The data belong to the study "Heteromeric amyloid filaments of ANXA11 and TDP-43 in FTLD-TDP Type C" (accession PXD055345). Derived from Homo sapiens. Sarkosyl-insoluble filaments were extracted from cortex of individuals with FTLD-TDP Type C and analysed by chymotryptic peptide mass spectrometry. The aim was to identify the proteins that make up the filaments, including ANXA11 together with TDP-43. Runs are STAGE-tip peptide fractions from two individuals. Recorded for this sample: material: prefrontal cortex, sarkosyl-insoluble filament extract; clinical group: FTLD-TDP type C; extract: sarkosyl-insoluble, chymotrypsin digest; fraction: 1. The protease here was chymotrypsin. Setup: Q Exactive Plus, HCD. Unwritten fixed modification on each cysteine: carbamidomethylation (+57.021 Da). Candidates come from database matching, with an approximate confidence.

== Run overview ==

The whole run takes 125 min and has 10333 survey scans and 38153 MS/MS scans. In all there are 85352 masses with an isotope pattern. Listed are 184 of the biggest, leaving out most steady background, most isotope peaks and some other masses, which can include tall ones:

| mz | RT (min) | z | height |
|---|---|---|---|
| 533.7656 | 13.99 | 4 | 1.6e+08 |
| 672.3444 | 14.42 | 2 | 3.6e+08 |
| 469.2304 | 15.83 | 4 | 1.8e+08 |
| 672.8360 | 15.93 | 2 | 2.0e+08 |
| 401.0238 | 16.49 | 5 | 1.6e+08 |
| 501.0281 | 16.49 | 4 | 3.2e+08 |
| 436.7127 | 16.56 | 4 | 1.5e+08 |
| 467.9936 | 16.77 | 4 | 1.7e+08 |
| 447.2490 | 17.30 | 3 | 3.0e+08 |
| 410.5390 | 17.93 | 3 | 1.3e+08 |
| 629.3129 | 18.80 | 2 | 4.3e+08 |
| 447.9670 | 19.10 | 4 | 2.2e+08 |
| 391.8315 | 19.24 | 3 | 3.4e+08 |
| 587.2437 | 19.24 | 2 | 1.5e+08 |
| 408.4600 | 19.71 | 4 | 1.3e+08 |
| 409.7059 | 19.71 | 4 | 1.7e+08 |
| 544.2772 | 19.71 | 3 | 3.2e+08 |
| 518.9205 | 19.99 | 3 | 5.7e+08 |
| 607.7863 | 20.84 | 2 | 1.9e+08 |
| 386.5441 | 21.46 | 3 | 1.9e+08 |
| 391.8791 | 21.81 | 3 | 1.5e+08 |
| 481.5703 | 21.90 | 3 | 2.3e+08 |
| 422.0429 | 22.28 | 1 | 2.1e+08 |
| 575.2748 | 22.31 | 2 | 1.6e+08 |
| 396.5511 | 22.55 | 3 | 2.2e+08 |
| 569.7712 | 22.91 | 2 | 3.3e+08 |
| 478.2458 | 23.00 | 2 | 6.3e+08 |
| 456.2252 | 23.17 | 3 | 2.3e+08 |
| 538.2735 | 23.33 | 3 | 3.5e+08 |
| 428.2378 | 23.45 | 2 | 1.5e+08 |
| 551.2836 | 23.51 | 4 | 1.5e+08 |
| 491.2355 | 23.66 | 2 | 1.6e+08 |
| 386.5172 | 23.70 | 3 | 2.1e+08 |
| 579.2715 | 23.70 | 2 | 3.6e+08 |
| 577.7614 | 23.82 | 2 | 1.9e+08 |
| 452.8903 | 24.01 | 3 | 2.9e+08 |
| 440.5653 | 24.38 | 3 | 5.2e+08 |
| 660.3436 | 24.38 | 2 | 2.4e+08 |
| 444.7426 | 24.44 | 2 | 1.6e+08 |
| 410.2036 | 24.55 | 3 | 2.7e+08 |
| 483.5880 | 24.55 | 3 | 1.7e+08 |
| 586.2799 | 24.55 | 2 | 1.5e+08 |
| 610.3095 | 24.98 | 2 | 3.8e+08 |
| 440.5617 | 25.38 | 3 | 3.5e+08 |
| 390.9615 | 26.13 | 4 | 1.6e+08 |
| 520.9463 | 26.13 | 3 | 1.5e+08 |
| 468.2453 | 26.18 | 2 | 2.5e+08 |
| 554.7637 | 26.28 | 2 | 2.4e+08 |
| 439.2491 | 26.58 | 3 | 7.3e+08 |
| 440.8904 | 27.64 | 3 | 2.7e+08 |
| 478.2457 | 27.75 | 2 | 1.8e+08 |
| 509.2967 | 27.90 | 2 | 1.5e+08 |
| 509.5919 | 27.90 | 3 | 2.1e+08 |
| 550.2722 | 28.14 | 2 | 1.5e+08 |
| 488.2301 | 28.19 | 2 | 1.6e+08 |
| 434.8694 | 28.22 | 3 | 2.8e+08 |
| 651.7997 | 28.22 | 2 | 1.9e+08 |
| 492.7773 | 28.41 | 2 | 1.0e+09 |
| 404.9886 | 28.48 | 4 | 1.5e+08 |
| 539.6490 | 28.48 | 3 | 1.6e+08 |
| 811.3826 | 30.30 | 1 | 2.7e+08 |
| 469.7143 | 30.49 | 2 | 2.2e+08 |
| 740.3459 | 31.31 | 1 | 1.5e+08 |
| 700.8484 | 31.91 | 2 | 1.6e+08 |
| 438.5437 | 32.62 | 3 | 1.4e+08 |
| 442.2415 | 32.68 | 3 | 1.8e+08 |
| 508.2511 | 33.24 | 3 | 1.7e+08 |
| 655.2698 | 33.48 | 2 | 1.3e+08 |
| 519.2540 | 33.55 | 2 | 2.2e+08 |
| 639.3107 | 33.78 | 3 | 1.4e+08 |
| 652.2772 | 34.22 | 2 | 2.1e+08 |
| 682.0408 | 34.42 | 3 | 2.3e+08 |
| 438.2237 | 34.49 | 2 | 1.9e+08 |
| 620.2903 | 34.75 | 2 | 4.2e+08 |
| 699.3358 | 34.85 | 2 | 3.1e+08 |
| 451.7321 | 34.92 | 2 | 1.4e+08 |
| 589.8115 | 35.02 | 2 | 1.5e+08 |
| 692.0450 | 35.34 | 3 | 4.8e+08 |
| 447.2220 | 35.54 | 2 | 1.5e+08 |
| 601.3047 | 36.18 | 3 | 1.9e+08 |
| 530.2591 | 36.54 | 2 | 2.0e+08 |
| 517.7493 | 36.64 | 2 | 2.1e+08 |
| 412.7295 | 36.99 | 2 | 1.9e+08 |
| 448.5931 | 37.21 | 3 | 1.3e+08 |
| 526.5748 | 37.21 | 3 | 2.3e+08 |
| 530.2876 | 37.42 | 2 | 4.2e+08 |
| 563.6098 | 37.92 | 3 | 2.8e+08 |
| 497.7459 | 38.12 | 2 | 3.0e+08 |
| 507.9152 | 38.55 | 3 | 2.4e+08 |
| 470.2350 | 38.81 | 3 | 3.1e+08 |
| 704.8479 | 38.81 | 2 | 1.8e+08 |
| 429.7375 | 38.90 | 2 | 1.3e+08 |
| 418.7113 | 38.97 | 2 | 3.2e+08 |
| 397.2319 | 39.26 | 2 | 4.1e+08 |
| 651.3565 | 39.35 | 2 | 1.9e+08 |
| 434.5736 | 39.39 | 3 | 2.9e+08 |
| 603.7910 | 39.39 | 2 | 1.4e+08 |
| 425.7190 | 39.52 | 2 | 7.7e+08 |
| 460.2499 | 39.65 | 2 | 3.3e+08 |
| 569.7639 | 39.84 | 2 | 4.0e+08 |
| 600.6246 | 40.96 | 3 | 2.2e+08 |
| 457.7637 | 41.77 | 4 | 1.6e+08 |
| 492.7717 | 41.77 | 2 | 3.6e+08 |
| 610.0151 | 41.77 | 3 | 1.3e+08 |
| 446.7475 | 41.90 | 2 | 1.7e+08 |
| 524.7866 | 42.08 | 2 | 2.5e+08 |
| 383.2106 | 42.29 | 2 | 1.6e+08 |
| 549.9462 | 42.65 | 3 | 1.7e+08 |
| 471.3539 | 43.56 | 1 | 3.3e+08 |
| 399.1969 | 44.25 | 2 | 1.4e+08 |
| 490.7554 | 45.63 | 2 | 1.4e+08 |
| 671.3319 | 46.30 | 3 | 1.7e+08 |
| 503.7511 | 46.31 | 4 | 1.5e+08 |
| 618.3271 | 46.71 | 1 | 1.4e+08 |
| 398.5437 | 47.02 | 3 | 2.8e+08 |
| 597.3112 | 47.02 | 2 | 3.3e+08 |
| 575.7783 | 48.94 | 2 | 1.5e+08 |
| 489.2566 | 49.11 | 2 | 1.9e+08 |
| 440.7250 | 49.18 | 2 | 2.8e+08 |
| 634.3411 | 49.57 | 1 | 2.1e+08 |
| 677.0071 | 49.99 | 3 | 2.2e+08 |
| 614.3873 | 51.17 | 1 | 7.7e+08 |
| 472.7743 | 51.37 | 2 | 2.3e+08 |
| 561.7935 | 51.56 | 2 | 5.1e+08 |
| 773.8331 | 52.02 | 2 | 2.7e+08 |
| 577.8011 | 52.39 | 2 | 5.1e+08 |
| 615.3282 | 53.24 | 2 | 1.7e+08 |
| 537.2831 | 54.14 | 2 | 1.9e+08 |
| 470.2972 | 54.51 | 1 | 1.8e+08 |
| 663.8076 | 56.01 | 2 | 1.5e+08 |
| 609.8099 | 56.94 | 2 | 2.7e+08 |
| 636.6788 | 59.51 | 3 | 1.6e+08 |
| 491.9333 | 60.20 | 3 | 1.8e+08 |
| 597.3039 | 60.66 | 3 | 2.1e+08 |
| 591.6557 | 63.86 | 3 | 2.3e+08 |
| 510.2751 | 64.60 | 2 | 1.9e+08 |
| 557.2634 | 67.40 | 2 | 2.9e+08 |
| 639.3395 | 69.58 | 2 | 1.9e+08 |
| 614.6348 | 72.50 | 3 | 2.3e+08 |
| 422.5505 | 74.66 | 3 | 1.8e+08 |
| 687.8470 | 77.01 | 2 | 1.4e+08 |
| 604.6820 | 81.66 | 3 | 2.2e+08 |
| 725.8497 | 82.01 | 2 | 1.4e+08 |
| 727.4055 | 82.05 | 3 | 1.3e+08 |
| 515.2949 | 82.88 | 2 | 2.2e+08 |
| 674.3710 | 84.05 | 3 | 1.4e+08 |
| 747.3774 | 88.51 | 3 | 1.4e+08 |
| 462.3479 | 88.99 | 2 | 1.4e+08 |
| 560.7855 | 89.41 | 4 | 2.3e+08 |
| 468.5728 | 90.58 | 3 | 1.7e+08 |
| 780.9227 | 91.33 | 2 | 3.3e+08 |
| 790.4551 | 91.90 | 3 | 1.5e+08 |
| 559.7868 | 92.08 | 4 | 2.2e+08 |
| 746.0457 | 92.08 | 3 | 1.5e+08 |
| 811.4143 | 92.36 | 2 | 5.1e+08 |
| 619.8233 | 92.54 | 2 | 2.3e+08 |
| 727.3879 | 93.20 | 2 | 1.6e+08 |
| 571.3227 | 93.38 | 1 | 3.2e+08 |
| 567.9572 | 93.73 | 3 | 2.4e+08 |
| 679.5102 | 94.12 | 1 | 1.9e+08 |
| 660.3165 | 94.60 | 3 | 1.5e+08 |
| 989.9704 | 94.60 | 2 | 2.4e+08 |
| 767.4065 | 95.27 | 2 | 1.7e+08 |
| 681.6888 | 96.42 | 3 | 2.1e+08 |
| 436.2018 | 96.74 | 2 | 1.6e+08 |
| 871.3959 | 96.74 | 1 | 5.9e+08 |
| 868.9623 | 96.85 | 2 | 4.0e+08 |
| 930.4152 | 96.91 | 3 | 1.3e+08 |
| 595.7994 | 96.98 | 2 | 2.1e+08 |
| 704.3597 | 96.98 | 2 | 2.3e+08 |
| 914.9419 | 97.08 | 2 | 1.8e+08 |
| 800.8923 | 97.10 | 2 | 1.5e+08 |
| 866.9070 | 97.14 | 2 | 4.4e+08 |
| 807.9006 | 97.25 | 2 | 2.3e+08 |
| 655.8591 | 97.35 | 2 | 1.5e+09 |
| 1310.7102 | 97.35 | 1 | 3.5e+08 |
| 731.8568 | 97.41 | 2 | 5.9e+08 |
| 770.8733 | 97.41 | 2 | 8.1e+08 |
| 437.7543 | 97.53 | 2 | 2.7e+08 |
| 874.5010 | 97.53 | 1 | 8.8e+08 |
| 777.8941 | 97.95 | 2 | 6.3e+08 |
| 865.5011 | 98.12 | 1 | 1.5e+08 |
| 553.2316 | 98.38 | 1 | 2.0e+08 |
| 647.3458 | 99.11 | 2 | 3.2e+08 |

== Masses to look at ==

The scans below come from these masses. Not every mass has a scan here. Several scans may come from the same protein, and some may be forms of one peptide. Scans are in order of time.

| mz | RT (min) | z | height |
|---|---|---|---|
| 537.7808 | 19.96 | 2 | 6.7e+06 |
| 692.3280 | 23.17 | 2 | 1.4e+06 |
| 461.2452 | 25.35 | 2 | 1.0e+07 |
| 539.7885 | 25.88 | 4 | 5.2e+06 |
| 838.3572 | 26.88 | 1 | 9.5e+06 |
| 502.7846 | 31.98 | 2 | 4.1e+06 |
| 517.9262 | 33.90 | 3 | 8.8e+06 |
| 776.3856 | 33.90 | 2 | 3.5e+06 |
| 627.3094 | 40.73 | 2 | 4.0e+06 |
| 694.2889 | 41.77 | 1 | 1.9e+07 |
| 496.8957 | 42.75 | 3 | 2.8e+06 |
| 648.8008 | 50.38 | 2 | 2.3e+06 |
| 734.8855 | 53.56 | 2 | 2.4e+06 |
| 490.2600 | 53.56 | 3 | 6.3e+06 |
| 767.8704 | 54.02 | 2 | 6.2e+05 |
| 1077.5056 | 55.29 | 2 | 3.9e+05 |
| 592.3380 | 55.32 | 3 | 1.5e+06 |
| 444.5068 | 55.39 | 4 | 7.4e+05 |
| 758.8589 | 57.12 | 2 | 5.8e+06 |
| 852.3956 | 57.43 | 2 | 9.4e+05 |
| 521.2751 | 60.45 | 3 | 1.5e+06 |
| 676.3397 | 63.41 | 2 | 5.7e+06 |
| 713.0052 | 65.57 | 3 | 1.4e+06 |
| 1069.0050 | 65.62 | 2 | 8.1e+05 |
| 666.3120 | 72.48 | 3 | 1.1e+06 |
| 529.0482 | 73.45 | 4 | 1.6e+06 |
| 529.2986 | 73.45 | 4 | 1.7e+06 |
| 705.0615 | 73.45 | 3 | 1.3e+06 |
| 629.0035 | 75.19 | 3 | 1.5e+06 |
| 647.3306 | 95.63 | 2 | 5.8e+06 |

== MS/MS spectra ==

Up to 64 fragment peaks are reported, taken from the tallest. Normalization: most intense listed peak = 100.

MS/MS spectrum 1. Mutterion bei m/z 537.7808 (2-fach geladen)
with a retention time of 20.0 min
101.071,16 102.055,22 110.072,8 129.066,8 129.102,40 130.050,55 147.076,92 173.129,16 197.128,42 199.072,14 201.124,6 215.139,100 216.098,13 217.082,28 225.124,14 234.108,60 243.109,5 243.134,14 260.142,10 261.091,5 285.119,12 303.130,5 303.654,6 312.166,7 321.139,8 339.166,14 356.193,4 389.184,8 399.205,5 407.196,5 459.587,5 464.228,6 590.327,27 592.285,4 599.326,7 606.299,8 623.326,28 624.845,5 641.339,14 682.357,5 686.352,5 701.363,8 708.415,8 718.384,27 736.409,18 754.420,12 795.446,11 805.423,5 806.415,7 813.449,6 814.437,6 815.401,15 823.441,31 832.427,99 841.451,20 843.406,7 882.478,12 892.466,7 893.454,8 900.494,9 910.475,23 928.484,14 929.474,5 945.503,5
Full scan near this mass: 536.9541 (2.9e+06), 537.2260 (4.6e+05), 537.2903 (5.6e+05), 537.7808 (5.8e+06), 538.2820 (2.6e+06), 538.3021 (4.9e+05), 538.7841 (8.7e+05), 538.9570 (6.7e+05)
First choice: ELNQRLSSQ
Conf.: near certain
From: Superkiller complex protein 3 (SKIC3, Q6PGP7)
Peak labels:
147.076 → y1
234.108 → y2
321.139 → y3
590.327 → y5
718.384 → y6
832.427 → y7
945.503 → y8
243.134 → b2
641.339 → b5
754.420 → b6
841.451 → b7
928.484 → b8
129.066 → y1-H2O
130.050 → y1-NH3
216.098 → y2-H2O
217.082 → y2-NH3
303.130 → y3-H2O
701.363 → y6-NH3
815.401 → y7-NH3
225.124 → b2-H2O
339.166 → b3-H2O
623.326 → b5-H2O
312.166 → b5-H2O++
736.409 → b6-H2O
823.441 → b7-H2O
910.475 → b8-H2O
102.055 → a1
215.139 → a2
900.494 → a8
173.129 → int. LS-CO
201.124 → int. LS
243.109 → int. NQ
356.193 → int. LNQ
101.071 → Q immonium

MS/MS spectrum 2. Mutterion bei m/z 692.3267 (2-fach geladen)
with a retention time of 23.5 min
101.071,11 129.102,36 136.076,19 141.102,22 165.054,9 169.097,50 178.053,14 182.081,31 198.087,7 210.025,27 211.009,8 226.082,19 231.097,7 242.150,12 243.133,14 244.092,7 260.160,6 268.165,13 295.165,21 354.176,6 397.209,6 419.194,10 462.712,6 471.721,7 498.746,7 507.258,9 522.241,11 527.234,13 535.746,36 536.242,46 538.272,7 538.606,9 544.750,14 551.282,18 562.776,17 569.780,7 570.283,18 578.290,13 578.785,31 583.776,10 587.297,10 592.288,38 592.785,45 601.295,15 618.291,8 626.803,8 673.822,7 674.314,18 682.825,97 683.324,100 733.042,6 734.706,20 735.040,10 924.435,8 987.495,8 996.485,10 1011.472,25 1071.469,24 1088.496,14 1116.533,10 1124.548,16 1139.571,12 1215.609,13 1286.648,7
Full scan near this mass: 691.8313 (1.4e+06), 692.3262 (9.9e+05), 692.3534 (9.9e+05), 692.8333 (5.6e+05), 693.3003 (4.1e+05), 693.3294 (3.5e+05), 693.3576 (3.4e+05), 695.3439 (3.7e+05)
First choice: QDKSNRETELY with an M+1 precursor
Conf.: very likely
From: Superkiller complex protein 3 (SKIC3, Q6PGP7)
Peak labels:
182.081 → y1
295.165 → y2
924.435 → y7
1011.472 → y8
1139.571 → y9
570.283 → y9++
244.092 → b2
1088.496 → b9
544.750 → b9++
601.295 → b10++
226.082 → b2-H2O
354.176 → b3-H2O
471.721 → b8-NH3++
1071.469 → b9-NH3
535.746 → b9-H2O++
536.242 → b9-NH3++
592.288 → b10-H2O++
592.785 → b10-NH3++
101.071 → a1
682.825 → parent-H2O++
683.324 → parent-NH3++
231.097 → int. ET
243.133 → int. EL
136.076 → Y immonium

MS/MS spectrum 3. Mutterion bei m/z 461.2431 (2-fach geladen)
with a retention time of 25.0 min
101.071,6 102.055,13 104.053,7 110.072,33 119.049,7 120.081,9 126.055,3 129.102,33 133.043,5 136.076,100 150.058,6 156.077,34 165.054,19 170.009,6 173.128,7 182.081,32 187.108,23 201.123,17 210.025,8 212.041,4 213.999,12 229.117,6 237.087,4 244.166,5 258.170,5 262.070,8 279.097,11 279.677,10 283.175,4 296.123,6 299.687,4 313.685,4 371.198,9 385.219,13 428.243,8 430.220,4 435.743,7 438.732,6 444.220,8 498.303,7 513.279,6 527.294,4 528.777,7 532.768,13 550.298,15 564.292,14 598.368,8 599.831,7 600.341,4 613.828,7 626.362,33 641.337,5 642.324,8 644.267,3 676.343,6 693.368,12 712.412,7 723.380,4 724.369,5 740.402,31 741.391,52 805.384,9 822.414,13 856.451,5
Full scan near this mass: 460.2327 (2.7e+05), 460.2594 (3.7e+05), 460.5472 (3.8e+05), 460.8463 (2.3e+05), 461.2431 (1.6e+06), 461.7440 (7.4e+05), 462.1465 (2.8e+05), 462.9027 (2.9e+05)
First choice: VERIQNY
Conf.: near certain
From: Superkiller complex protein 3 (SKIC3, Q6PGP7)
Peak labels:
182.081 → y1
296.123 → y2
693.368 → y5
822.414 → y6
229.117 → b2
385.219 → b3
498.303 → b4
626.362 → b5
313.685 → b5++
740.402 → b6
279.097 → y2-NH3
676.343 → y5-NH3
805.384 → y6-NH3
723.380 → b6-NH3
201.123 → a2
598.368 → a5
712.412 → a6
527.294 → int. ERIQ
101.071 → Q immonium
102.055 → E immonium
136.076 → Y immonium

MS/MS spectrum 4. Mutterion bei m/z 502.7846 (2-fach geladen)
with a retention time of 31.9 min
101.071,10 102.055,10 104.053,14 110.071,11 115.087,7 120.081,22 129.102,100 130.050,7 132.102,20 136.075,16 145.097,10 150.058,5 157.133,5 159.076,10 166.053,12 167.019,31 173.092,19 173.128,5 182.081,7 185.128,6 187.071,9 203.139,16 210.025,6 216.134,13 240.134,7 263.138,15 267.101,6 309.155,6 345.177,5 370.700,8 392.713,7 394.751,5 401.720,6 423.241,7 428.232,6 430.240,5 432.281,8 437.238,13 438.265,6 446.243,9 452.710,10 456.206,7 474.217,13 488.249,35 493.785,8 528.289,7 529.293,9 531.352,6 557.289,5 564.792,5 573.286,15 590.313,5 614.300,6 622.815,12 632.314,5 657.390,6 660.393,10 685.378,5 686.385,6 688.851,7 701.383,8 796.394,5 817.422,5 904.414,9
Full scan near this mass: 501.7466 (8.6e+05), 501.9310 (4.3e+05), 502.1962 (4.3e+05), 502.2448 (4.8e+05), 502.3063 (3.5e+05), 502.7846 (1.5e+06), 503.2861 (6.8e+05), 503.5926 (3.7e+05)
First choice: [Acetyl]-SSKEVKTAL
Conf.: near certain
From: Superkiller complex protein 3 (SKIC3, Q6PGP7)
Peak labels:
132.102 → y1
203.139 → y2
432.281 → y4
531.352 → y5
660.393 → y6
394.751 → y7++
438.265 → y8++
130.050 → b1
345.177 → b3
474.217 → b4
573.286 → b5
701.383 → b6
401.720 → b7++
437.238 → b8++
185.128 → y2-H2O
456.206 → b4-H2O
392.713 → b7-H2O++
428.232 → b8-H2O++
102.055 → a1

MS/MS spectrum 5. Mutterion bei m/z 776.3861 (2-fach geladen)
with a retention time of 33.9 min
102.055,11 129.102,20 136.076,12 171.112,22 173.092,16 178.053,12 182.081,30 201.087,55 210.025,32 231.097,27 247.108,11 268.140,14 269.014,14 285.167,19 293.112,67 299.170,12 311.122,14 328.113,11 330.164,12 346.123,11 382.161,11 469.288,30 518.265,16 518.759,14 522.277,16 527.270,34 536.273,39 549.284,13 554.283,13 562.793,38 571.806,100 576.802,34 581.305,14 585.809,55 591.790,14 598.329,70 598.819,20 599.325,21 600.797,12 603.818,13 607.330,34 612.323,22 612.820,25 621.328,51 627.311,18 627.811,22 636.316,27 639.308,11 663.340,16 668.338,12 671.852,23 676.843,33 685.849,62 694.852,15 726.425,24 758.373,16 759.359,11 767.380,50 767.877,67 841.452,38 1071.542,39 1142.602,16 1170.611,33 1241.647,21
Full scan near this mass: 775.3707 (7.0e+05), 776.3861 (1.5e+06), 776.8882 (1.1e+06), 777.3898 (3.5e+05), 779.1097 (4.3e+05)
First choice: QRALEKDTEVAEY
Conf.: near certain
From: Superkiller complex protein 3 (SKIC3, Q6PGP7)
Peak labels:
182.081 → y1
311.122 → y2
382.161 → y3
285.167 → b2
469.288 → b4
598.329 → b5
726.425 → b6
841.452 → b7
1071.542 → b9
536.273 → b9++
1170.611 → b10
585.809 → b10++
1241.647 → b11
621.328 → b11++
685.849 → b12++
293.112 → y2-H2O
268.140 → b2-NH3
581.305 → b5-NH3
527.270 → b9-H2O++
576.802 → b10-H2O++
612.323 → b11-H2O++
612.820 → b11-NH3++
676.843 → b12-H2O++
767.380 → parent-H2O++
767.877 → parent-NH3++
171.112 → int. VA
173.092 → int. AE-CO
201.087 → int. AE
231.097 → int. TE
328.113 → int. DTE-H2O
330.164 → int. TEV
346.123 → int. DTE
102.055 → E immonium
136.076 → Y immonium

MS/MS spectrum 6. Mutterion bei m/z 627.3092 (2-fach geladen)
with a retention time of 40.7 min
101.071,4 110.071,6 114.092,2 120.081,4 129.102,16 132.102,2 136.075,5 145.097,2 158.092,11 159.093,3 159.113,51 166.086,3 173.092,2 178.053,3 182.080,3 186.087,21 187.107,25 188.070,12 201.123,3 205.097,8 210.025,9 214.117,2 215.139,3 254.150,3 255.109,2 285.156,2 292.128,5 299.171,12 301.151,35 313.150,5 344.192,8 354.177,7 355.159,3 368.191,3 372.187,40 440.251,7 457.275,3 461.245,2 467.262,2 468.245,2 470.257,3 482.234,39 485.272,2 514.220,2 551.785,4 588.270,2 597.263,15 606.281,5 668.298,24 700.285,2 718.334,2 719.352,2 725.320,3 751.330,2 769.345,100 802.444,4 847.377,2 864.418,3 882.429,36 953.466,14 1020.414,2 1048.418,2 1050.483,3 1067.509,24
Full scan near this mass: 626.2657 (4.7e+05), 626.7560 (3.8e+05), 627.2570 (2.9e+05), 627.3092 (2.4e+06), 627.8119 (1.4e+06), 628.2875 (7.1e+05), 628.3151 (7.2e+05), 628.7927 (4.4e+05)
First choice: SVNAITADGSRY
Conf.: near certain
From: Dehydrogenase/reductase SDR family member 7B (DHRS7B, Q6IAN0)
Peak labels:
182.080 → y1
482.234 → y4
597.263 → y5
668.298 → y6
769.345 → y7
882.429 → y8
953.466 → y9
1067.509 → y10
187.107 → b2
301.151 → b3
372.187 → b4
485.272 → b5
751.330 → y7-H2O
864.418 → y8-H2O
1050.483 → y10-NH3
354.177 → b4-H2O
355.159 → b4-NH3
467.262 → b5-H2O
468.245 → b5-NH3
159.113 → a2
344.192 → a4
457.275 → a5
145.097 → int. TA-CO
158.092 → int. NA-CO
173.092 → int. TA
186.087 → int. NA
214.117 → int. VN
215.139 → int. IT
285.156 → int. VNA
299.171 → int. NAI
136.075 → Y immonium
159.093 → int. NA-CO 13C

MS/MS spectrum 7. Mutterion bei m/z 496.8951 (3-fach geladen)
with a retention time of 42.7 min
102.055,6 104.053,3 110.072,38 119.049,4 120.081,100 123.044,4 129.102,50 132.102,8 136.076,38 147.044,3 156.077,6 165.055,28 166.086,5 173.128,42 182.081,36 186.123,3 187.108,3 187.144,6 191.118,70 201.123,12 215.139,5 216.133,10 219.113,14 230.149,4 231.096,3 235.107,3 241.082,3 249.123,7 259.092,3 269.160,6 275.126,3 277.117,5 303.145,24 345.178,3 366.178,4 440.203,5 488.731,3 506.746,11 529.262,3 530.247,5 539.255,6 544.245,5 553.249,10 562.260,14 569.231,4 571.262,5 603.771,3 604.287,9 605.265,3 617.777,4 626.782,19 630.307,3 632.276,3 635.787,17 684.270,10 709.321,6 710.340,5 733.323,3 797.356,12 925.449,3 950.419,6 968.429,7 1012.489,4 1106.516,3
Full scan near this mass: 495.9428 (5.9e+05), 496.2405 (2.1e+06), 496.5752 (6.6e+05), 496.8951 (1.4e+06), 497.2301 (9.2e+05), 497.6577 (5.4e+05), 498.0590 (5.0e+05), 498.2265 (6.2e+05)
First choice: AFEESKIDEHHF
Conf.: near certain
From: L-aminoadipate-semialdehyde dehydrogenase-phosphopantetheinyl transferase (AASDHPPT, Q9NRN7)
Peak labels:
166.086 → y1
303.145 → y2
440.203 → y3
684.270 → y5
797.356 → y6
925.449 → y7
1012.489 → y8
506.746 → y8++
571.262 → y9++
635.787 → y10++
709.321 → y11++
219.113 → b2
562.260 → y9-H2O++
626.782 → y10-H2O++
191.118 → a2
216.133 → int. SK
231.096 → int. EE-CO
241.082 → int. EE-H2O
249.123 → int. FE-CO
259.092 → int. EE
275.126 → int. HH
277.117 → int. FE
345.178 → int. ESK
102.055 → E immonium
110.072 → H immonium
120.081 → F immonium

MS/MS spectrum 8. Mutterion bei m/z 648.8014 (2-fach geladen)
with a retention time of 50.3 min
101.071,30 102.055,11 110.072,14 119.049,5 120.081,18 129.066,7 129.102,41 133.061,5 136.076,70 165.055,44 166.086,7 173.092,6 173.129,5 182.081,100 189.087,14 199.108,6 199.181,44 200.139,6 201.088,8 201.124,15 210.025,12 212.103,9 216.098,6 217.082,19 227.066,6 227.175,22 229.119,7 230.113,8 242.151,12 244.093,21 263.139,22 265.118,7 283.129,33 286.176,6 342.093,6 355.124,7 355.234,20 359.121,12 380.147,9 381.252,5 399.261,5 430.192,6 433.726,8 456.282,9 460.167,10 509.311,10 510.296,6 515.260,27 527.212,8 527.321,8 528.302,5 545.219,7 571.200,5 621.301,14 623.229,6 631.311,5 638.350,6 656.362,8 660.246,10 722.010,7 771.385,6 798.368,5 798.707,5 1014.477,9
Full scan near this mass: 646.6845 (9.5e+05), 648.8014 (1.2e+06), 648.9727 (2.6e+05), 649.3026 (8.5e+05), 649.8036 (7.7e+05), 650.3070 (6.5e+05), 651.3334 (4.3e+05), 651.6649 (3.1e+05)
First choice: LLQTAEDQDTY
Conf.: near certain
From: Superkiller complex protein 3 (SKIC3, Q6PGP7)
Peak labels:
182.081 → y1
283.129 → y2
227.175 → b2
355.234 → b3
456.282 → b4
527.321 → b5
656.362 → b6
771.385 → b7
1014.477 → b9
265.118 → y2-H2O
380.147 → y3-H2O
623.229 → y5-H2O
509.311 → b5-H2O
510.296 → b5-NH3
638.350 → b6-H2O
199.181 → a2
173.092 → int. TA
189.087 → int. DT-CO
201.088 → int. AE
212.103 → int. QT-H2O
216.098 → int. DQ-CO
217.082 → int. DT
230.113 → int. QT
242.151 → int. LQ
244.093 → int. DQ
359.121 → int. DQD
430.192 → int. QTAE
460.167 → int. DQDT
101.071 → Q immonium
102.055 → E immonium
136.076 → Y immonium

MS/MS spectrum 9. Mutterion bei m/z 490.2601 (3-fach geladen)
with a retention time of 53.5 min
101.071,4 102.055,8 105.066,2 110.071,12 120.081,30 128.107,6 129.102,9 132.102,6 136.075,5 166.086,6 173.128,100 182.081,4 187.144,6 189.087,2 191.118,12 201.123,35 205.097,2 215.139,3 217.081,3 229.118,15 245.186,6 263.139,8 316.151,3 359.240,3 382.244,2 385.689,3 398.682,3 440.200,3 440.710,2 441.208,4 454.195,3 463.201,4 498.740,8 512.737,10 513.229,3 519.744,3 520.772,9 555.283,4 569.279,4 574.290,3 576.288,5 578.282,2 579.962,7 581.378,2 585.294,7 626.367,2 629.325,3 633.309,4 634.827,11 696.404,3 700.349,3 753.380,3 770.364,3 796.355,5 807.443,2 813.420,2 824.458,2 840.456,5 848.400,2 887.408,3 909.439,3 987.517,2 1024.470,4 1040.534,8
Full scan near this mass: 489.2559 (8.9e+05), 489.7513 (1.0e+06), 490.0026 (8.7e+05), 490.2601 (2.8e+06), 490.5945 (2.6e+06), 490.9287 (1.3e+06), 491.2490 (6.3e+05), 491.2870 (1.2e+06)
First choice: SIVESEQDKAHIL
Conf.: near certain
From: Superkiller complex protein 3 (SKIC3, Q6PGP7)
Peak labels:
132.102 → y1
245.186 → y2
382.244 → y3
581.378 → y5
696.404 → y6
824.458 → y7
1040.534 → y9
520.772 → y9++
585.294 → y10++
634.827 → y11++
201.123 → b2
807.443 → y7-NH3
576.288 → y10-H2O++
173.128 → a2
189.087 → int. ES-CO
217.081 → int. ES
229.118 → int. VE
316.151 → int. VES
101.071 → Q immonium
102.055 → E immonium
110.071 → H immonium

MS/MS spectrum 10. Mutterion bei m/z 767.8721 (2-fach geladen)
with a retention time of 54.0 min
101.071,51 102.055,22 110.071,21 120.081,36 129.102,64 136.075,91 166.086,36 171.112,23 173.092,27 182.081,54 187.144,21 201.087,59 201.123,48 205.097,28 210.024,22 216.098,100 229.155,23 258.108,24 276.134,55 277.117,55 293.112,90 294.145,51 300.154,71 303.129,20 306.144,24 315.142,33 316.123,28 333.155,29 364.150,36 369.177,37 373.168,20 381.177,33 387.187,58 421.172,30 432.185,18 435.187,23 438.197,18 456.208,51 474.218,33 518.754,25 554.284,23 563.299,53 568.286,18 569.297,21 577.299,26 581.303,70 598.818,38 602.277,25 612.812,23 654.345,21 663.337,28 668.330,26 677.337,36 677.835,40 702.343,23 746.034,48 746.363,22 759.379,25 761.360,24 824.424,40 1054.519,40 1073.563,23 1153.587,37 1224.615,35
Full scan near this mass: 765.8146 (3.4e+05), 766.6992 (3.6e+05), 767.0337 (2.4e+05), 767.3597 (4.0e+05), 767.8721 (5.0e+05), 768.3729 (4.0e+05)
Compared with scan 5, the neutral mass is about 17.03 Da lighter. The peaks in common include scan 5's y1. Shifted by that mass, divided by the ion's charge: scan 5's b5 to 581.303, b7 to 824.424, b9 to 1054.519, b10 to 1153.587, b10++ to 577.299.
First choice: [Gln->pyro-Glu]-QRALEKDTEVAEY
Conf.: near certain
From: Superkiller complex protein 3 (SKIC3, Q6PGP7)
Peak labels:
182.081 → y1
581.303 → b5
824.424 → b7
1054.519 → b9
1153.587 → b10
577.299 → b10++
1224.615 → b11
612.812 → b11++
677.337 → b12++
293.112 → y2-H2O
364.150 → y3-H2O
563.299 → b5-H2O
518.754 → b9-H2O++
568.286 → b10-H2O++
668.330 → b12-H2O++
300.154 → int. EVA
373.168 → int. EKD
474.218 → int. EKDT
101.071 → Q immonium
102.055 → E immonium
136.075 → Y immonium
677.835 → b12++ 13C

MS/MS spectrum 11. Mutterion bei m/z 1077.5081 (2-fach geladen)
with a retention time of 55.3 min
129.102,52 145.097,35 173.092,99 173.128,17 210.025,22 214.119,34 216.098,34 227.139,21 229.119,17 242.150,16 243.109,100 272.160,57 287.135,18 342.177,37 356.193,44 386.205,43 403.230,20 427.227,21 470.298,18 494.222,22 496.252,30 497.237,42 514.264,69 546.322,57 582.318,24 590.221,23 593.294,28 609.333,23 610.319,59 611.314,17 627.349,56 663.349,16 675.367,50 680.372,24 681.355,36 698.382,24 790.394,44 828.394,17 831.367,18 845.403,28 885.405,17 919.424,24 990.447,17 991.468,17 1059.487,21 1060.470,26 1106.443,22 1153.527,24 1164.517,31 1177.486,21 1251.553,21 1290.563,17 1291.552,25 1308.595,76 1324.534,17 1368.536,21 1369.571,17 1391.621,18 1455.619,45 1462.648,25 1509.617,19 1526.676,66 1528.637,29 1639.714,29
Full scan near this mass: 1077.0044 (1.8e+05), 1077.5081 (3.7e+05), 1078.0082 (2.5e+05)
First choice: TAVNQLAM[Oxidation]GSSSAEDEKNTAL with an M+1 precursor
Conf.: near certain
From: Superkiller complex protein 3 (SKIC3, Q6PGP7)
Peak labels:
546.322 → y5
675.367 → y6
790.394 → y7
919.424 → y8
1164.517 → y11
1251.553 → y12
1308.595 → y13
1455.619 → y14
1526.676 → y15
173.092 → b2
272.160 → b3
386.205 → b4
514.264 → b5
627.349 → b6
698.382 → b7
845.403 → b8
1060.470 → y10-NH3
1290.563 → y13-H2O
1291.552 → y13-NH3
1391.621 → y14-CH4SO
1509.617 → y15-NH3
496.252 → b5-H2O
497.237 → b5-NH3
609.333 → b6-H2O
610.319 → b6-NH3
680.372 → b7-H2O
681.355 → b7-NH3
828.394 → b8-NH3
885.405 → b9-NH3
1059.487 → b11-NH3
145.097 → a2
214.119 → int. VN
216.098 → int. NT
242.150 → int. QL
243.109 → int. NQ
287.135 → int. NTA
342.177 → int. VNQ
356.193 → int. NQL
427.227 → int. NQLA

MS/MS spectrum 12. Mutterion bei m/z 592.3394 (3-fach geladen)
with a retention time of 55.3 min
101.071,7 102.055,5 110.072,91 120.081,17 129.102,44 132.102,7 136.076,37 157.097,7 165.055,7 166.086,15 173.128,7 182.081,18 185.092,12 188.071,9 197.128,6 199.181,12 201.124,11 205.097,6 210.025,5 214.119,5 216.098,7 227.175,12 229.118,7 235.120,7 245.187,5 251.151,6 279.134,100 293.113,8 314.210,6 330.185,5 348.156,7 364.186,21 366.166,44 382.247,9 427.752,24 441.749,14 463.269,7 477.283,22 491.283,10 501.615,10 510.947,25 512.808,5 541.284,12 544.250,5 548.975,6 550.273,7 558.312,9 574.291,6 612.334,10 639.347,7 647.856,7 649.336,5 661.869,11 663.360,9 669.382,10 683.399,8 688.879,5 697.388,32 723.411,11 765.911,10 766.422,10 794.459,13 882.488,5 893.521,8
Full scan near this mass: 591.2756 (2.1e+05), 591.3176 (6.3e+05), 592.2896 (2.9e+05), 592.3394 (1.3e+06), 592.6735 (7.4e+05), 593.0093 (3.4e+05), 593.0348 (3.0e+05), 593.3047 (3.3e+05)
First choice: AQRNAKGGVVAGNVAHIL
Conf.: near certain
From: Superkiller complex protein 3 (SKIC3, Q6PGP7)
Peak labels:
132.102 → y1
245.187 → y2
382.247 → y3
723.411 → y7
794.459 → y8
893.521 → y9
541.284 → b5
669.382 → b6
882.488 → b9
441.749 → b9++
491.283 → b10++
612.334 → b13++
661.869 → b14++
697.388 → b15++
765.911 → b16++
227.175 → y2-H2O
688.879 → b15-NH3++
214.119 → int. GGV
101.071 → Q immonium
110.072 → H immonium

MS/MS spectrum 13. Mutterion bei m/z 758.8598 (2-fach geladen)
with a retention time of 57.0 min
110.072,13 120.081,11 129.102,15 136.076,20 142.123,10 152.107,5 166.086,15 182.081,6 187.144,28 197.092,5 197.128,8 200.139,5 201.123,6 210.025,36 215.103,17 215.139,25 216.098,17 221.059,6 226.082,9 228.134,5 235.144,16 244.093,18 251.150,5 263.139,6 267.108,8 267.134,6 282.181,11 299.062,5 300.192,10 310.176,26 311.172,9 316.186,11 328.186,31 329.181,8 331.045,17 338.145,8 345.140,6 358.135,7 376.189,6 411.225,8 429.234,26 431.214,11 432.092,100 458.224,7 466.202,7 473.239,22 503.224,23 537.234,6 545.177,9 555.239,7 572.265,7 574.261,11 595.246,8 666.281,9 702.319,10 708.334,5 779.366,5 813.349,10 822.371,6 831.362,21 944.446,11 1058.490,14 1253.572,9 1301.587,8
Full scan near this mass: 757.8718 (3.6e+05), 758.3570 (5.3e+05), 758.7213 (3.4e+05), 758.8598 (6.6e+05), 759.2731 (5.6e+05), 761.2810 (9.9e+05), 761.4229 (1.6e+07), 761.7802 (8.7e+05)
First choice: LTNENIEQAHEAF with an M+1 precursor
Conf.: near certain
From: Superkiller complex protein 3 (SKIC3, Q6PGP7)
Peak labels:
166.086 → y1
503.224 → y4
574.261 → y5
702.319 → y6
831.362 → y7
944.446 → y8
1058.490 → y9
215.139 → b2
329.181 → b3
458.224 → b4
572.265 → b5
813.349 → y7-H2O
197.128 → b2-H2O
311.172 → b3-H2O
555.239 → b5-NH3
187.144 → a2
338.145 → int. AHE
345.140 → int. TNE
358.135 → int. NEN
466.202 → int. EQAH
110.072 → H immonium
120.081 → F immonium

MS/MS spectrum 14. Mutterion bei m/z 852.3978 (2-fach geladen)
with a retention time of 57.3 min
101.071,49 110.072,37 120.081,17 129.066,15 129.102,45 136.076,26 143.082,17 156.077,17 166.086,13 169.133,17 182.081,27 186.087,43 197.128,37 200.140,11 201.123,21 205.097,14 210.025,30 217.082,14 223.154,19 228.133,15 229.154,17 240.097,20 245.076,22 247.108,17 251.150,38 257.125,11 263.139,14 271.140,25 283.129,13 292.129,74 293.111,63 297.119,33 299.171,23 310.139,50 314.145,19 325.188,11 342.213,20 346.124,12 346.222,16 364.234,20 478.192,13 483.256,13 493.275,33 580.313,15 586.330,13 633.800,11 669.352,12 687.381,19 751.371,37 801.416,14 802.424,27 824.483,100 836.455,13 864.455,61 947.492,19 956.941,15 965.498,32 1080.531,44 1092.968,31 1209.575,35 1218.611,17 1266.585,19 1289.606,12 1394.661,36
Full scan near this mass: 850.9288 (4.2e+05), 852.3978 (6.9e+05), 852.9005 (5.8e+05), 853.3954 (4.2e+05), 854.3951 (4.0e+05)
First choice: HLIESGNLTDEGQQY
Conf.: near certain
From: Superkiller complex protein 3 (SKIC3, Q6PGP7)
Peak labels:
182.081 → y1
310.139 → y2
251.150 → b2
364.234 → b3
493.275 → b4
580.313 → b5
751.371 → b7
864.455 → b8
965.498 → b9
483.256 → b9++
1080.531 → b10
1209.575 → b11
1266.585 → b12
633.800 → b12++
1394.661 → b13
292.129 → y2-H2O
293.111 → y2-NH3
478.192 → y4-NH3
346.222 → b3-H2O
947.492 → b9-H2O
223.154 → a2
186.087 → int. GQ
200.140 → int. NL-CO
217.082 → int. ES
228.133 → int. NL
245.076 → int. DE
257.125 → int. QQ
314.145 → int. GQQ
346.124 → int. TDE
101.071 → Q immonium
110.072 → H immonium
136.076 → Y immonium

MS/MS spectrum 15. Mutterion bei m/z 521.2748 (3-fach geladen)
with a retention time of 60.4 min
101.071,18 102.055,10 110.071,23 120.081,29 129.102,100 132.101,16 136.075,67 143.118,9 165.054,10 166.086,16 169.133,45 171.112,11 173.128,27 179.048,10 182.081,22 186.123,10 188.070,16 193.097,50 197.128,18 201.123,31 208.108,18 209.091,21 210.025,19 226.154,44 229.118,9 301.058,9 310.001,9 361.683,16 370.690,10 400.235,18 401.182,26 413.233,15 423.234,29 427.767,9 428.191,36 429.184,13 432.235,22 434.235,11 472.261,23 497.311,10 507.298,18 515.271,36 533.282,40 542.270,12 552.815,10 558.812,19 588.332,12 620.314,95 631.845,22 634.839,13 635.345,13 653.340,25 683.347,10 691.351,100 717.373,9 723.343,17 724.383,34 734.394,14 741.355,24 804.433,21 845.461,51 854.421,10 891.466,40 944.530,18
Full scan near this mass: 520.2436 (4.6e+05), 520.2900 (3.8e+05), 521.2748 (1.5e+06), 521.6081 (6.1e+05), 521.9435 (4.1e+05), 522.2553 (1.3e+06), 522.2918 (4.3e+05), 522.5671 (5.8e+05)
First choice: QPGYPKSIASTARW
Conf.: near certain
From: Superkiller complex protein 3 (SKIC3, Q6PGP7)
Peak labels:
432.235 → y3
533.282 → y4
620.314 → y5
691.351 → y6
804.433 → y7
891.466 → y8
558.812 → y10++
717.373 → y13++
515.271 → b10++
208.108 → b2-H2O
209.091 → b2-NH3
428.191 → b4-H2O
653.340 → b6-H2O
741.355 → b7-NH3
370.690 → b7-H2O++
101.071 → a1
136.075 → Y immonium

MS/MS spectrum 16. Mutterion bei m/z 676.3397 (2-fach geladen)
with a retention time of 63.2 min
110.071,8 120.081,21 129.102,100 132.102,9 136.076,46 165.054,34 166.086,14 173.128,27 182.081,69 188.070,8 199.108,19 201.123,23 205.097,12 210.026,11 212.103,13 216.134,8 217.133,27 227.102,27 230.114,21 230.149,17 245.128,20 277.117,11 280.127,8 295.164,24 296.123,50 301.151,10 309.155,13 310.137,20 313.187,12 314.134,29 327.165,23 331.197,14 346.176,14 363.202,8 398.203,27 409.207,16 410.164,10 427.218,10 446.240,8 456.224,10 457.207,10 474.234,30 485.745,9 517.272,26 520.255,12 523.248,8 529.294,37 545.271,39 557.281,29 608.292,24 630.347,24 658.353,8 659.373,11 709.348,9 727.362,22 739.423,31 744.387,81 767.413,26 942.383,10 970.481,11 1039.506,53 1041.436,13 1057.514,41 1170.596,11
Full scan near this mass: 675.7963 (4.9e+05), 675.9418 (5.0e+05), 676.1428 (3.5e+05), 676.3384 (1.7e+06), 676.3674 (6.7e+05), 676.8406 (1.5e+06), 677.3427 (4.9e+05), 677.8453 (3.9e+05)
First choice: TKASELNPESIY
Conf.: near certain
From: Superkiller complex protein 3 (SKIC3, Q6PGP7)
Peak labels:
182.081 → y1
295.164 → y2
608.292 → y5
230.149 → b2
630.347 → b6
744.387 → b7
970.481 → b9
485.745 → b9++
1057.514 → b10
1170.596 → b11
727.362 → b7-NH3
1039.506 → b10-H2O
520.255 → b10-H2O++
296.123 → int. PES-H2O
314.134 → int. PES
427.218 → int. PESI
136.076 → Y immonium

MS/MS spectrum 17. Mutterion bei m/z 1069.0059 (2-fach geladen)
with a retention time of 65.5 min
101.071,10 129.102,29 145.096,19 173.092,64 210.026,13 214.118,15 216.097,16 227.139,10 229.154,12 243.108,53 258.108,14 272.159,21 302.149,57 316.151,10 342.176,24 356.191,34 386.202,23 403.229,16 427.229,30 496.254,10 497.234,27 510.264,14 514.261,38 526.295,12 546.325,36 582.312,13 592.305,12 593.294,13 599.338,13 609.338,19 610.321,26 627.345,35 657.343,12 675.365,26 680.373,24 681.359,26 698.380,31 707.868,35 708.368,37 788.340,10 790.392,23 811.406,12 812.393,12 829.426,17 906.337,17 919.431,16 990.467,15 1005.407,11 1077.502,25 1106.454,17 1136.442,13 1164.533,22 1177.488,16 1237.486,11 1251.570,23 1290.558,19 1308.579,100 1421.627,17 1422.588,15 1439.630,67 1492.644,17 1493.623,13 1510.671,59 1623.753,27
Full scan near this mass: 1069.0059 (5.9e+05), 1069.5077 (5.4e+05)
First choice: TAVNQLAMGSSSAEDEKNTAL
Conf.: near certain
From: Superkiller complex protein 3 (SKIC3, Q6PGP7)
Peak labels:
546.325 → y5
675.365 → y6
790.392 → y7
919.431 → y8
990.467 → y9
1077.502 → y10
1164.533 → y11
1251.570 → y12
1308.579 → y13
1439.630 → y14
1510.671 → y15
1623.753 → y16
173.092 → b2
272.159 → b3
386.202 → b4
514.261 → b5
627.345 → b6
698.380 → b7
829.426 → b8
1421.627 → y14-H2O
1422.588 → y14-NH3
1492.644 → y15-H2O
1493.623 → y15-NH3
496.254 → b5-H2O
497.234 → b5-NH3
609.338 → b6-H2O
610.321 → b6-NH3
680.373 → b7-H2O
681.359 → b7-NH3
811.406 → b8-H2O
145.096 → a2
214.118 → int. VN
216.097 → int. NT
243.108 → int. NQ
342.176 → int. VNQ
356.191 → int. NQL
427.229 → int. NQLA
101.071 → Q immonium

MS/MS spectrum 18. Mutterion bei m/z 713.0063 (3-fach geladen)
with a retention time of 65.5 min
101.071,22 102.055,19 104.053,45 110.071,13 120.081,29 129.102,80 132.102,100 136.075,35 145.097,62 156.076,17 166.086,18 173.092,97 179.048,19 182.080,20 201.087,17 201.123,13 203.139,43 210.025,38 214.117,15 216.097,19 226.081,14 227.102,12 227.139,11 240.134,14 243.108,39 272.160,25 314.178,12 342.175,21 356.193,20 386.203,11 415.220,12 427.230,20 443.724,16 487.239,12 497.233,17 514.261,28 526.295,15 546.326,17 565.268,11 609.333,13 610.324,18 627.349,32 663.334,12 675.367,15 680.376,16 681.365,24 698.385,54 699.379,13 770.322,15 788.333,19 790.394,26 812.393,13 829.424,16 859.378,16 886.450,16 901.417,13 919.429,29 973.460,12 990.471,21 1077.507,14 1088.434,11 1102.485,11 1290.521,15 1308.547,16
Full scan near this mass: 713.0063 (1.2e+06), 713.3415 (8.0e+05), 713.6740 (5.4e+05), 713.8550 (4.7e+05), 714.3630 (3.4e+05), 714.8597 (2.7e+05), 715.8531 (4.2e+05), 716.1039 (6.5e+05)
The same neutral mass as scan 17, at another charge and at about the same time. The peaks in common include scan 17's b7, b8, y5, y6, y7, y8, y9 and y10.
First choice: TAVNQLAMGSSSAEDEKNTAL
Conf.: near certain
From: Superkiller complex protein 3 (SKIC3, Q6PGP7)
Peak labels:
132.102 → y1
203.139 → y2
546.326 → y5
675.367 → y6
790.394 → y7
919.429 → y8
990.471 → y9
1077.507 → y10
173.092 → b2
272.160 → b3
386.203 → b4
514.261 → b5
627.349 → b6
698.385 → b7
829.424 → b8
886.450 → b9
901.417 → y8-H2O
497.233 → b5-NH3
609.333 → b6-H2O
610.324 → b6-NH3
680.376 → b7-H2O
145.097 → a2
201.087 → int. AE
214.117 → int. VN
216.097 → int. NT
243.108 → int. NQ
342.175 → int. VNQ
356.193 → int. NQL
427.230 → int. NQLA
101.071 → Q immonium
102.055 → E immonium
104.053 → M immonium

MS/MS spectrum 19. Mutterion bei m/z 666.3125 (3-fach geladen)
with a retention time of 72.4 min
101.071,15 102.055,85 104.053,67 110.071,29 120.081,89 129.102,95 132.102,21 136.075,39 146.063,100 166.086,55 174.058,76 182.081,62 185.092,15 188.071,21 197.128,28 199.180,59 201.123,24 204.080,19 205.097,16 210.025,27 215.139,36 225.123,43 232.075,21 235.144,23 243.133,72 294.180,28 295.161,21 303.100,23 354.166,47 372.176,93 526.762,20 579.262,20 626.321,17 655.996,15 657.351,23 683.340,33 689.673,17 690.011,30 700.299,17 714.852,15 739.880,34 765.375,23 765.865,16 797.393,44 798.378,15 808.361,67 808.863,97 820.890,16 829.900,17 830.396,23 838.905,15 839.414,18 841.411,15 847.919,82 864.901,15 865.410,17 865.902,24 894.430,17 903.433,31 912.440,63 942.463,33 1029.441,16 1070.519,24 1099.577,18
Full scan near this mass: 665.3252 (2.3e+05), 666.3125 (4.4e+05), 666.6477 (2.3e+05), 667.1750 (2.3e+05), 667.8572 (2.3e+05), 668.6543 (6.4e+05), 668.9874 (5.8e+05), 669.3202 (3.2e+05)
First choice: [Acetyl]-METDLNSQDRKDLDKF
Conf.: near certain
From: Autophagy-related protein 13 (ATG13, O75143)
Peak labels:
166.086 → y1
294.180 → y2
626.321 → y10++
683.340 → y11++
739.880 → y12++
797.393 → y13++
847.919 → y14++
912.440 → y15++
174.058 → b1
303.100 → b2
838.905 → y14-H2O++
903.433 → y15-H2O++
146.063 → a1
101.071 → Q immonium
102.055 → E immonium
104.053 → M immonium
120.081 → F immonium
839.414 → y14-H2O++ 13C

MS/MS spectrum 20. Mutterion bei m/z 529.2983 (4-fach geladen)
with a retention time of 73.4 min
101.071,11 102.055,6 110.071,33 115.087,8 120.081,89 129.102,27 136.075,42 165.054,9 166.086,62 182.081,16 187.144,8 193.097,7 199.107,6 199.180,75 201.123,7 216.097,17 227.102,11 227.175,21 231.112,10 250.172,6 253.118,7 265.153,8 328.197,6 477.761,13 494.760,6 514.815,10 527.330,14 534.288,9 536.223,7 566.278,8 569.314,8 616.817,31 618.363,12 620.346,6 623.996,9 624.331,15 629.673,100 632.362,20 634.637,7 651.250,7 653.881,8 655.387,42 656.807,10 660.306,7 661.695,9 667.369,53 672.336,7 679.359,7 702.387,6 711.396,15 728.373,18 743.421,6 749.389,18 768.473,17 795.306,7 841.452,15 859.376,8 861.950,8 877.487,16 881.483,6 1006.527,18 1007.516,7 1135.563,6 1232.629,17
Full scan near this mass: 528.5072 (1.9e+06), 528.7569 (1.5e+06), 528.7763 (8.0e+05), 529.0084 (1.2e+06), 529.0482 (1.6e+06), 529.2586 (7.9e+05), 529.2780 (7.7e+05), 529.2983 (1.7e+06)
First choice: LLAVRSIQPEEKERIGQF with an M+1 precursor
Conf.: near certain
From: L-aminoadipate-semialdehyde dehydrogenase-phosphopantetheinyl transferase (AASDHPPT, Q9NRN7)
Peak labels:
166.086 → y1
620.346 → y5
749.389 → y6
877.487 → y7
1006.527 → y8
1135.563 → y9
1232.629 → y10
616.817 → y10++
629.673 → y16+++
667.369 → y17+++
227.175 → b2
494.760 → y8-H2O++
672.336 → y11-NH3++
728.373 → y12-H2O++
199.180 → a2
199.107 → int. PE-CO
201.123 → int. SI
227.102 → int. PE
527.330 → int. KERI
101.071 → Q immonium
102.055 → E immonium
120.081 → F immonium

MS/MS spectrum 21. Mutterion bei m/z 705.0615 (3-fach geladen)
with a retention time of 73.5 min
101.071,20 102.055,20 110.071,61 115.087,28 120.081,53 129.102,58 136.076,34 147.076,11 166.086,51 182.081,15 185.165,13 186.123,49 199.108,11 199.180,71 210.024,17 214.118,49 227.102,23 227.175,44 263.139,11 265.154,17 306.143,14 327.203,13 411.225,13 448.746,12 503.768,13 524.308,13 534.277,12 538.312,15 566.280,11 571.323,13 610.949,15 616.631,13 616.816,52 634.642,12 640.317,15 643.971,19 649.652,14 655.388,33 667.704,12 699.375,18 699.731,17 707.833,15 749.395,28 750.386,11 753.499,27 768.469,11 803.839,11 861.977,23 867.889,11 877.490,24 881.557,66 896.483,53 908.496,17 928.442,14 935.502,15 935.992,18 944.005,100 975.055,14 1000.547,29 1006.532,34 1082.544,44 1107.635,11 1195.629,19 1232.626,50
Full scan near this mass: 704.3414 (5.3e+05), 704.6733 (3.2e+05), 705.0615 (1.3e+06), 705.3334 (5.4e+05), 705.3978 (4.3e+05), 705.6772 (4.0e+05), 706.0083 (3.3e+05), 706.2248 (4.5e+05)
First choice: LLAVRSIQPEEKERIGQF
Conf.: near certain
From: L-aminoadipate-semialdehyde dehydrogenase-phosphopantetheinyl transferase (AASDHPPT, Q9NRN7)
Peak labels:
166.086 → y1
749.395 → y6
877.490 → y7
1006.532 → y8
503.768 → y8++
1232.626 → y10
616.816 → y10++
908.496 → y15++
944.005 → y16++
1000.547 → y17++
227.175 → b2
753.499 → b7
881.557 → b8
935.502 → y16-NH3++
199.180 → a2
199.108 → int. PE-CO
227.102 → int. PE
101.071 → Q immonium
102.055 → E immonium
120.081 → F immonium

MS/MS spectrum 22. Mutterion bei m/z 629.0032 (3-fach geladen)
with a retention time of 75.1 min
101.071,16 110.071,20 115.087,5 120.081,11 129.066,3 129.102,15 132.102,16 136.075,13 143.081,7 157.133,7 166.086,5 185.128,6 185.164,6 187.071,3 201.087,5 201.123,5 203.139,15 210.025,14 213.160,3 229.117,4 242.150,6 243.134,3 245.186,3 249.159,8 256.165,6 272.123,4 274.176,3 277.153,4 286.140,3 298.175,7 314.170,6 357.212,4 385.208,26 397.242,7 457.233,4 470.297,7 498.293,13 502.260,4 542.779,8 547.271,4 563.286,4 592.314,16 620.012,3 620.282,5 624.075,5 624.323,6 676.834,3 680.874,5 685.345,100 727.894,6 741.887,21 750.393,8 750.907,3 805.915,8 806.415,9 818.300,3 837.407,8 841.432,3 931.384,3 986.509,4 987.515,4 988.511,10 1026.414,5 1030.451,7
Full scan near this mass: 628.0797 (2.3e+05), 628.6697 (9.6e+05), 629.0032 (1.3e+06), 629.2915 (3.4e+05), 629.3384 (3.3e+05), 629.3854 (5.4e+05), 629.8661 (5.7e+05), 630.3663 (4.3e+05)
First choice: YLKAGQHSQAVADLQAAL with an M+1 precursor
Conf.: very likely
From: Superkiller complex protein 3 (SKIC3, Q6PGP7)
Peak labels:
132.102 → y1
203.139 → y2
274.176 → y3
277.153 → b2
542.779 → b10++
592.314 → b11++
685.345 → b13++
741.887 → b14++
805.915 → b15++
841.432 → b16++
185.128 → y2-H2O
256.165 → y3-H2O
385.208 → y4-NH3
498.293 → y5-NH3
676.834 → b13-NH3++
249.159 → a2
115.087 → int. AA-CO
129.066 → int. AG
143.081 → int. AA
187.071 → int. AD
201.123 → int. DL-CO
229.117 → int. DL
242.150 → int. LQ
286.140 → int. VAD
101.071 → Q immonium
110.071 → H immonium
136.075 → Y immonium
806.415 → b15++ 13C

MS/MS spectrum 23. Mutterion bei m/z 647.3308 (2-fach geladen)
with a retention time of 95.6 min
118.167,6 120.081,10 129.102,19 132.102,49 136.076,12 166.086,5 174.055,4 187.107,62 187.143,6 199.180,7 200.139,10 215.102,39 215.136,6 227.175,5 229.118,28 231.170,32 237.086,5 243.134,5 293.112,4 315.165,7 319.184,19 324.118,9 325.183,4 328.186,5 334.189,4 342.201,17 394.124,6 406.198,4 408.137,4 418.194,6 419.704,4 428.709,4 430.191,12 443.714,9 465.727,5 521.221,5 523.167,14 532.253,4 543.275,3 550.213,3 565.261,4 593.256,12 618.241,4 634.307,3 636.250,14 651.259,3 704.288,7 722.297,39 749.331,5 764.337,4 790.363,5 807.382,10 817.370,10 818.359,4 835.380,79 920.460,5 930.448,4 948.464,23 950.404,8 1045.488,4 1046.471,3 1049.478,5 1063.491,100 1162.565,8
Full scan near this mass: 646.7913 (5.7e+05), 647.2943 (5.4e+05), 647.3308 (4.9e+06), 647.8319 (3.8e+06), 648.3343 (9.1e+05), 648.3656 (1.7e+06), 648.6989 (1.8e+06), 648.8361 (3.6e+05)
First choice: AKDDYELIDVL
Conf.: near certain
From: Superkiller complex protein 3 (SKIC3, Q6PGP7)
Peak labels:
132.102 → y1
231.170 → y2
200.139 → b2
315.165 → b3
430.191 → b4
593.256 → b5
722.297 → b6
835.380 → b7
418.194 → b7++
948.464 → b8
1063.491 → b9
532.253 → b9++
1162.565 → b10
328.186 → y3-H2O
704.288 → b6-H2O
817.370 → b7-H2O
818.359 → b7-NH3
930.448 → b8-H2O
465.727 → b8-H2O++
1045.488 → b9-H2O
1046.471 → b9-NH3
565.261 → a5
807.382 → a7
187.107 → int. DV-CO
199.180 → int. LI-CO
215.102 → int. DV
227.175 → int. LI
229.118 → int. ID
243.134 → int. EL
293.112 → int. YE
342.201 → int. LID
394.124 → int. DDY
406.198 → int. YEL
408.137 → int. DYE
521.221 → int. DYEL
523.167 → int. DDYE
136.076 → Y immonium

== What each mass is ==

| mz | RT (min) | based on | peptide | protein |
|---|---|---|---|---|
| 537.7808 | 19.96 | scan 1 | ELNQRLSSQ | SKIC3 |
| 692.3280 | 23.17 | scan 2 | QDKSNRETELY with an M+1 precursor | SKIC3 |
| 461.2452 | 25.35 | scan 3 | VERIQNY | SKIC3 |
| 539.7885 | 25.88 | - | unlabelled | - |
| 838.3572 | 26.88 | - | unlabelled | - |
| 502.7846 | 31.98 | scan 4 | [Acetyl]-SSKEVKTAL | SKIC3 |
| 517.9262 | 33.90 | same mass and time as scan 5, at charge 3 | QRALEKDTEVAEY | SKIC3 |
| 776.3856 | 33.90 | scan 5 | QRALEKDTEVAEY | SKIC3 |
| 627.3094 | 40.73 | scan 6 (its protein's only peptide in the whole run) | SVNAITADGSRY | DHRS7B (rests on one peptide) |
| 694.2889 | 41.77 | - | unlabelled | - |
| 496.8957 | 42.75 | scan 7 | AFEESKIDEHHF | AASDHPPT |
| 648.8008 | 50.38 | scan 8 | LLQTAEDQDTY | SKIC3 |
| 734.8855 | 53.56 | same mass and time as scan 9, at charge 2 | SIVESEQDKAHIL | SKIC3 |
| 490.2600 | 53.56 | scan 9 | SIVESEQDKAHIL | SKIC3 |
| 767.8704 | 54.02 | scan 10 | [Gln->pyro-Glu]-QRALEKDTEVAEY | SKIC3 |
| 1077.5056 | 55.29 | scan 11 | TAVNQLAM[Oxidation]GSSSAEDEKNTAL with an M+1 precursor | SKIC3 |
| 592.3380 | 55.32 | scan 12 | AQRNAKGGVVAGNVAHIL | SKIC3 |
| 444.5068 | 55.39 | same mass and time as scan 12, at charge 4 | AQRNAKGGVVAGNVAHIL | SKIC3 |
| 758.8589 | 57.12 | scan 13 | LTNENIEQAHEAF with an M+1 precursor | SKIC3 |
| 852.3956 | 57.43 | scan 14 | HLIESGNLTDEGQQY | SKIC3 |
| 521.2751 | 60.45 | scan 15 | QPGYPKSIASTARW | SKIC3 |
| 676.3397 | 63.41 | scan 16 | TKASELNPESIY | SKIC3 |
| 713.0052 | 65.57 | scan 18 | TAVNQLAMGSSSAEDEKNTAL | SKIC3 |
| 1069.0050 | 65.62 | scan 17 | TAVNQLAMGSSSAEDEKNTAL | SKIC3 |
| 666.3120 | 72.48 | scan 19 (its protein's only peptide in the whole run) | [Acetyl]-METDLNSQDRKDLDKF | ATG13 (rests on one peptide) |
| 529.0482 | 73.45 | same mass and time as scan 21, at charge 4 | LLAVRSIQPEEKERIGQF | AASDHPPT |
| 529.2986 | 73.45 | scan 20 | LLAVRSIQPEEKERIGQF with an M+1 precursor | AASDHPPT |
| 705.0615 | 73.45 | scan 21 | LLAVRSIQPEEKERIGQF | AASDHPPT |
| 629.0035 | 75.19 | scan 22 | YLKAGQHSQAVADLQAAL with an M+1 precursor | SKIC3 |
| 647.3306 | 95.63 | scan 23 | AKDDYELIDVL | SKIC3 |

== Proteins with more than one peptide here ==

- Scans 1, 2, 3, 4, 5, 8, 9, 10, 11, 12, 13, 14, 15, 16, 17, 18, 22 and 23: 15 peptides of Superkiller complex protein 3 (SKIC3, Q6PGP7). These scans cover residues 2-10, 246-260, 444-456, 574-591, 622-633, 872-884, 942-952, 973-979, 1009-1019, 1079-1091, 1207-1224, 1236-1256, 1511-1524, 1532-1542 and 1556-1564 of its 1564 residues.
- Scans 7, 20 and 21: 2 peptides of L-aminoadipate-semialdehyde dehydrogenase-phosphopantetheinyl transferase (AASDHPPT, Q9NRN7). These scans cover residues 34-51 and 229-240 of its 309 residues.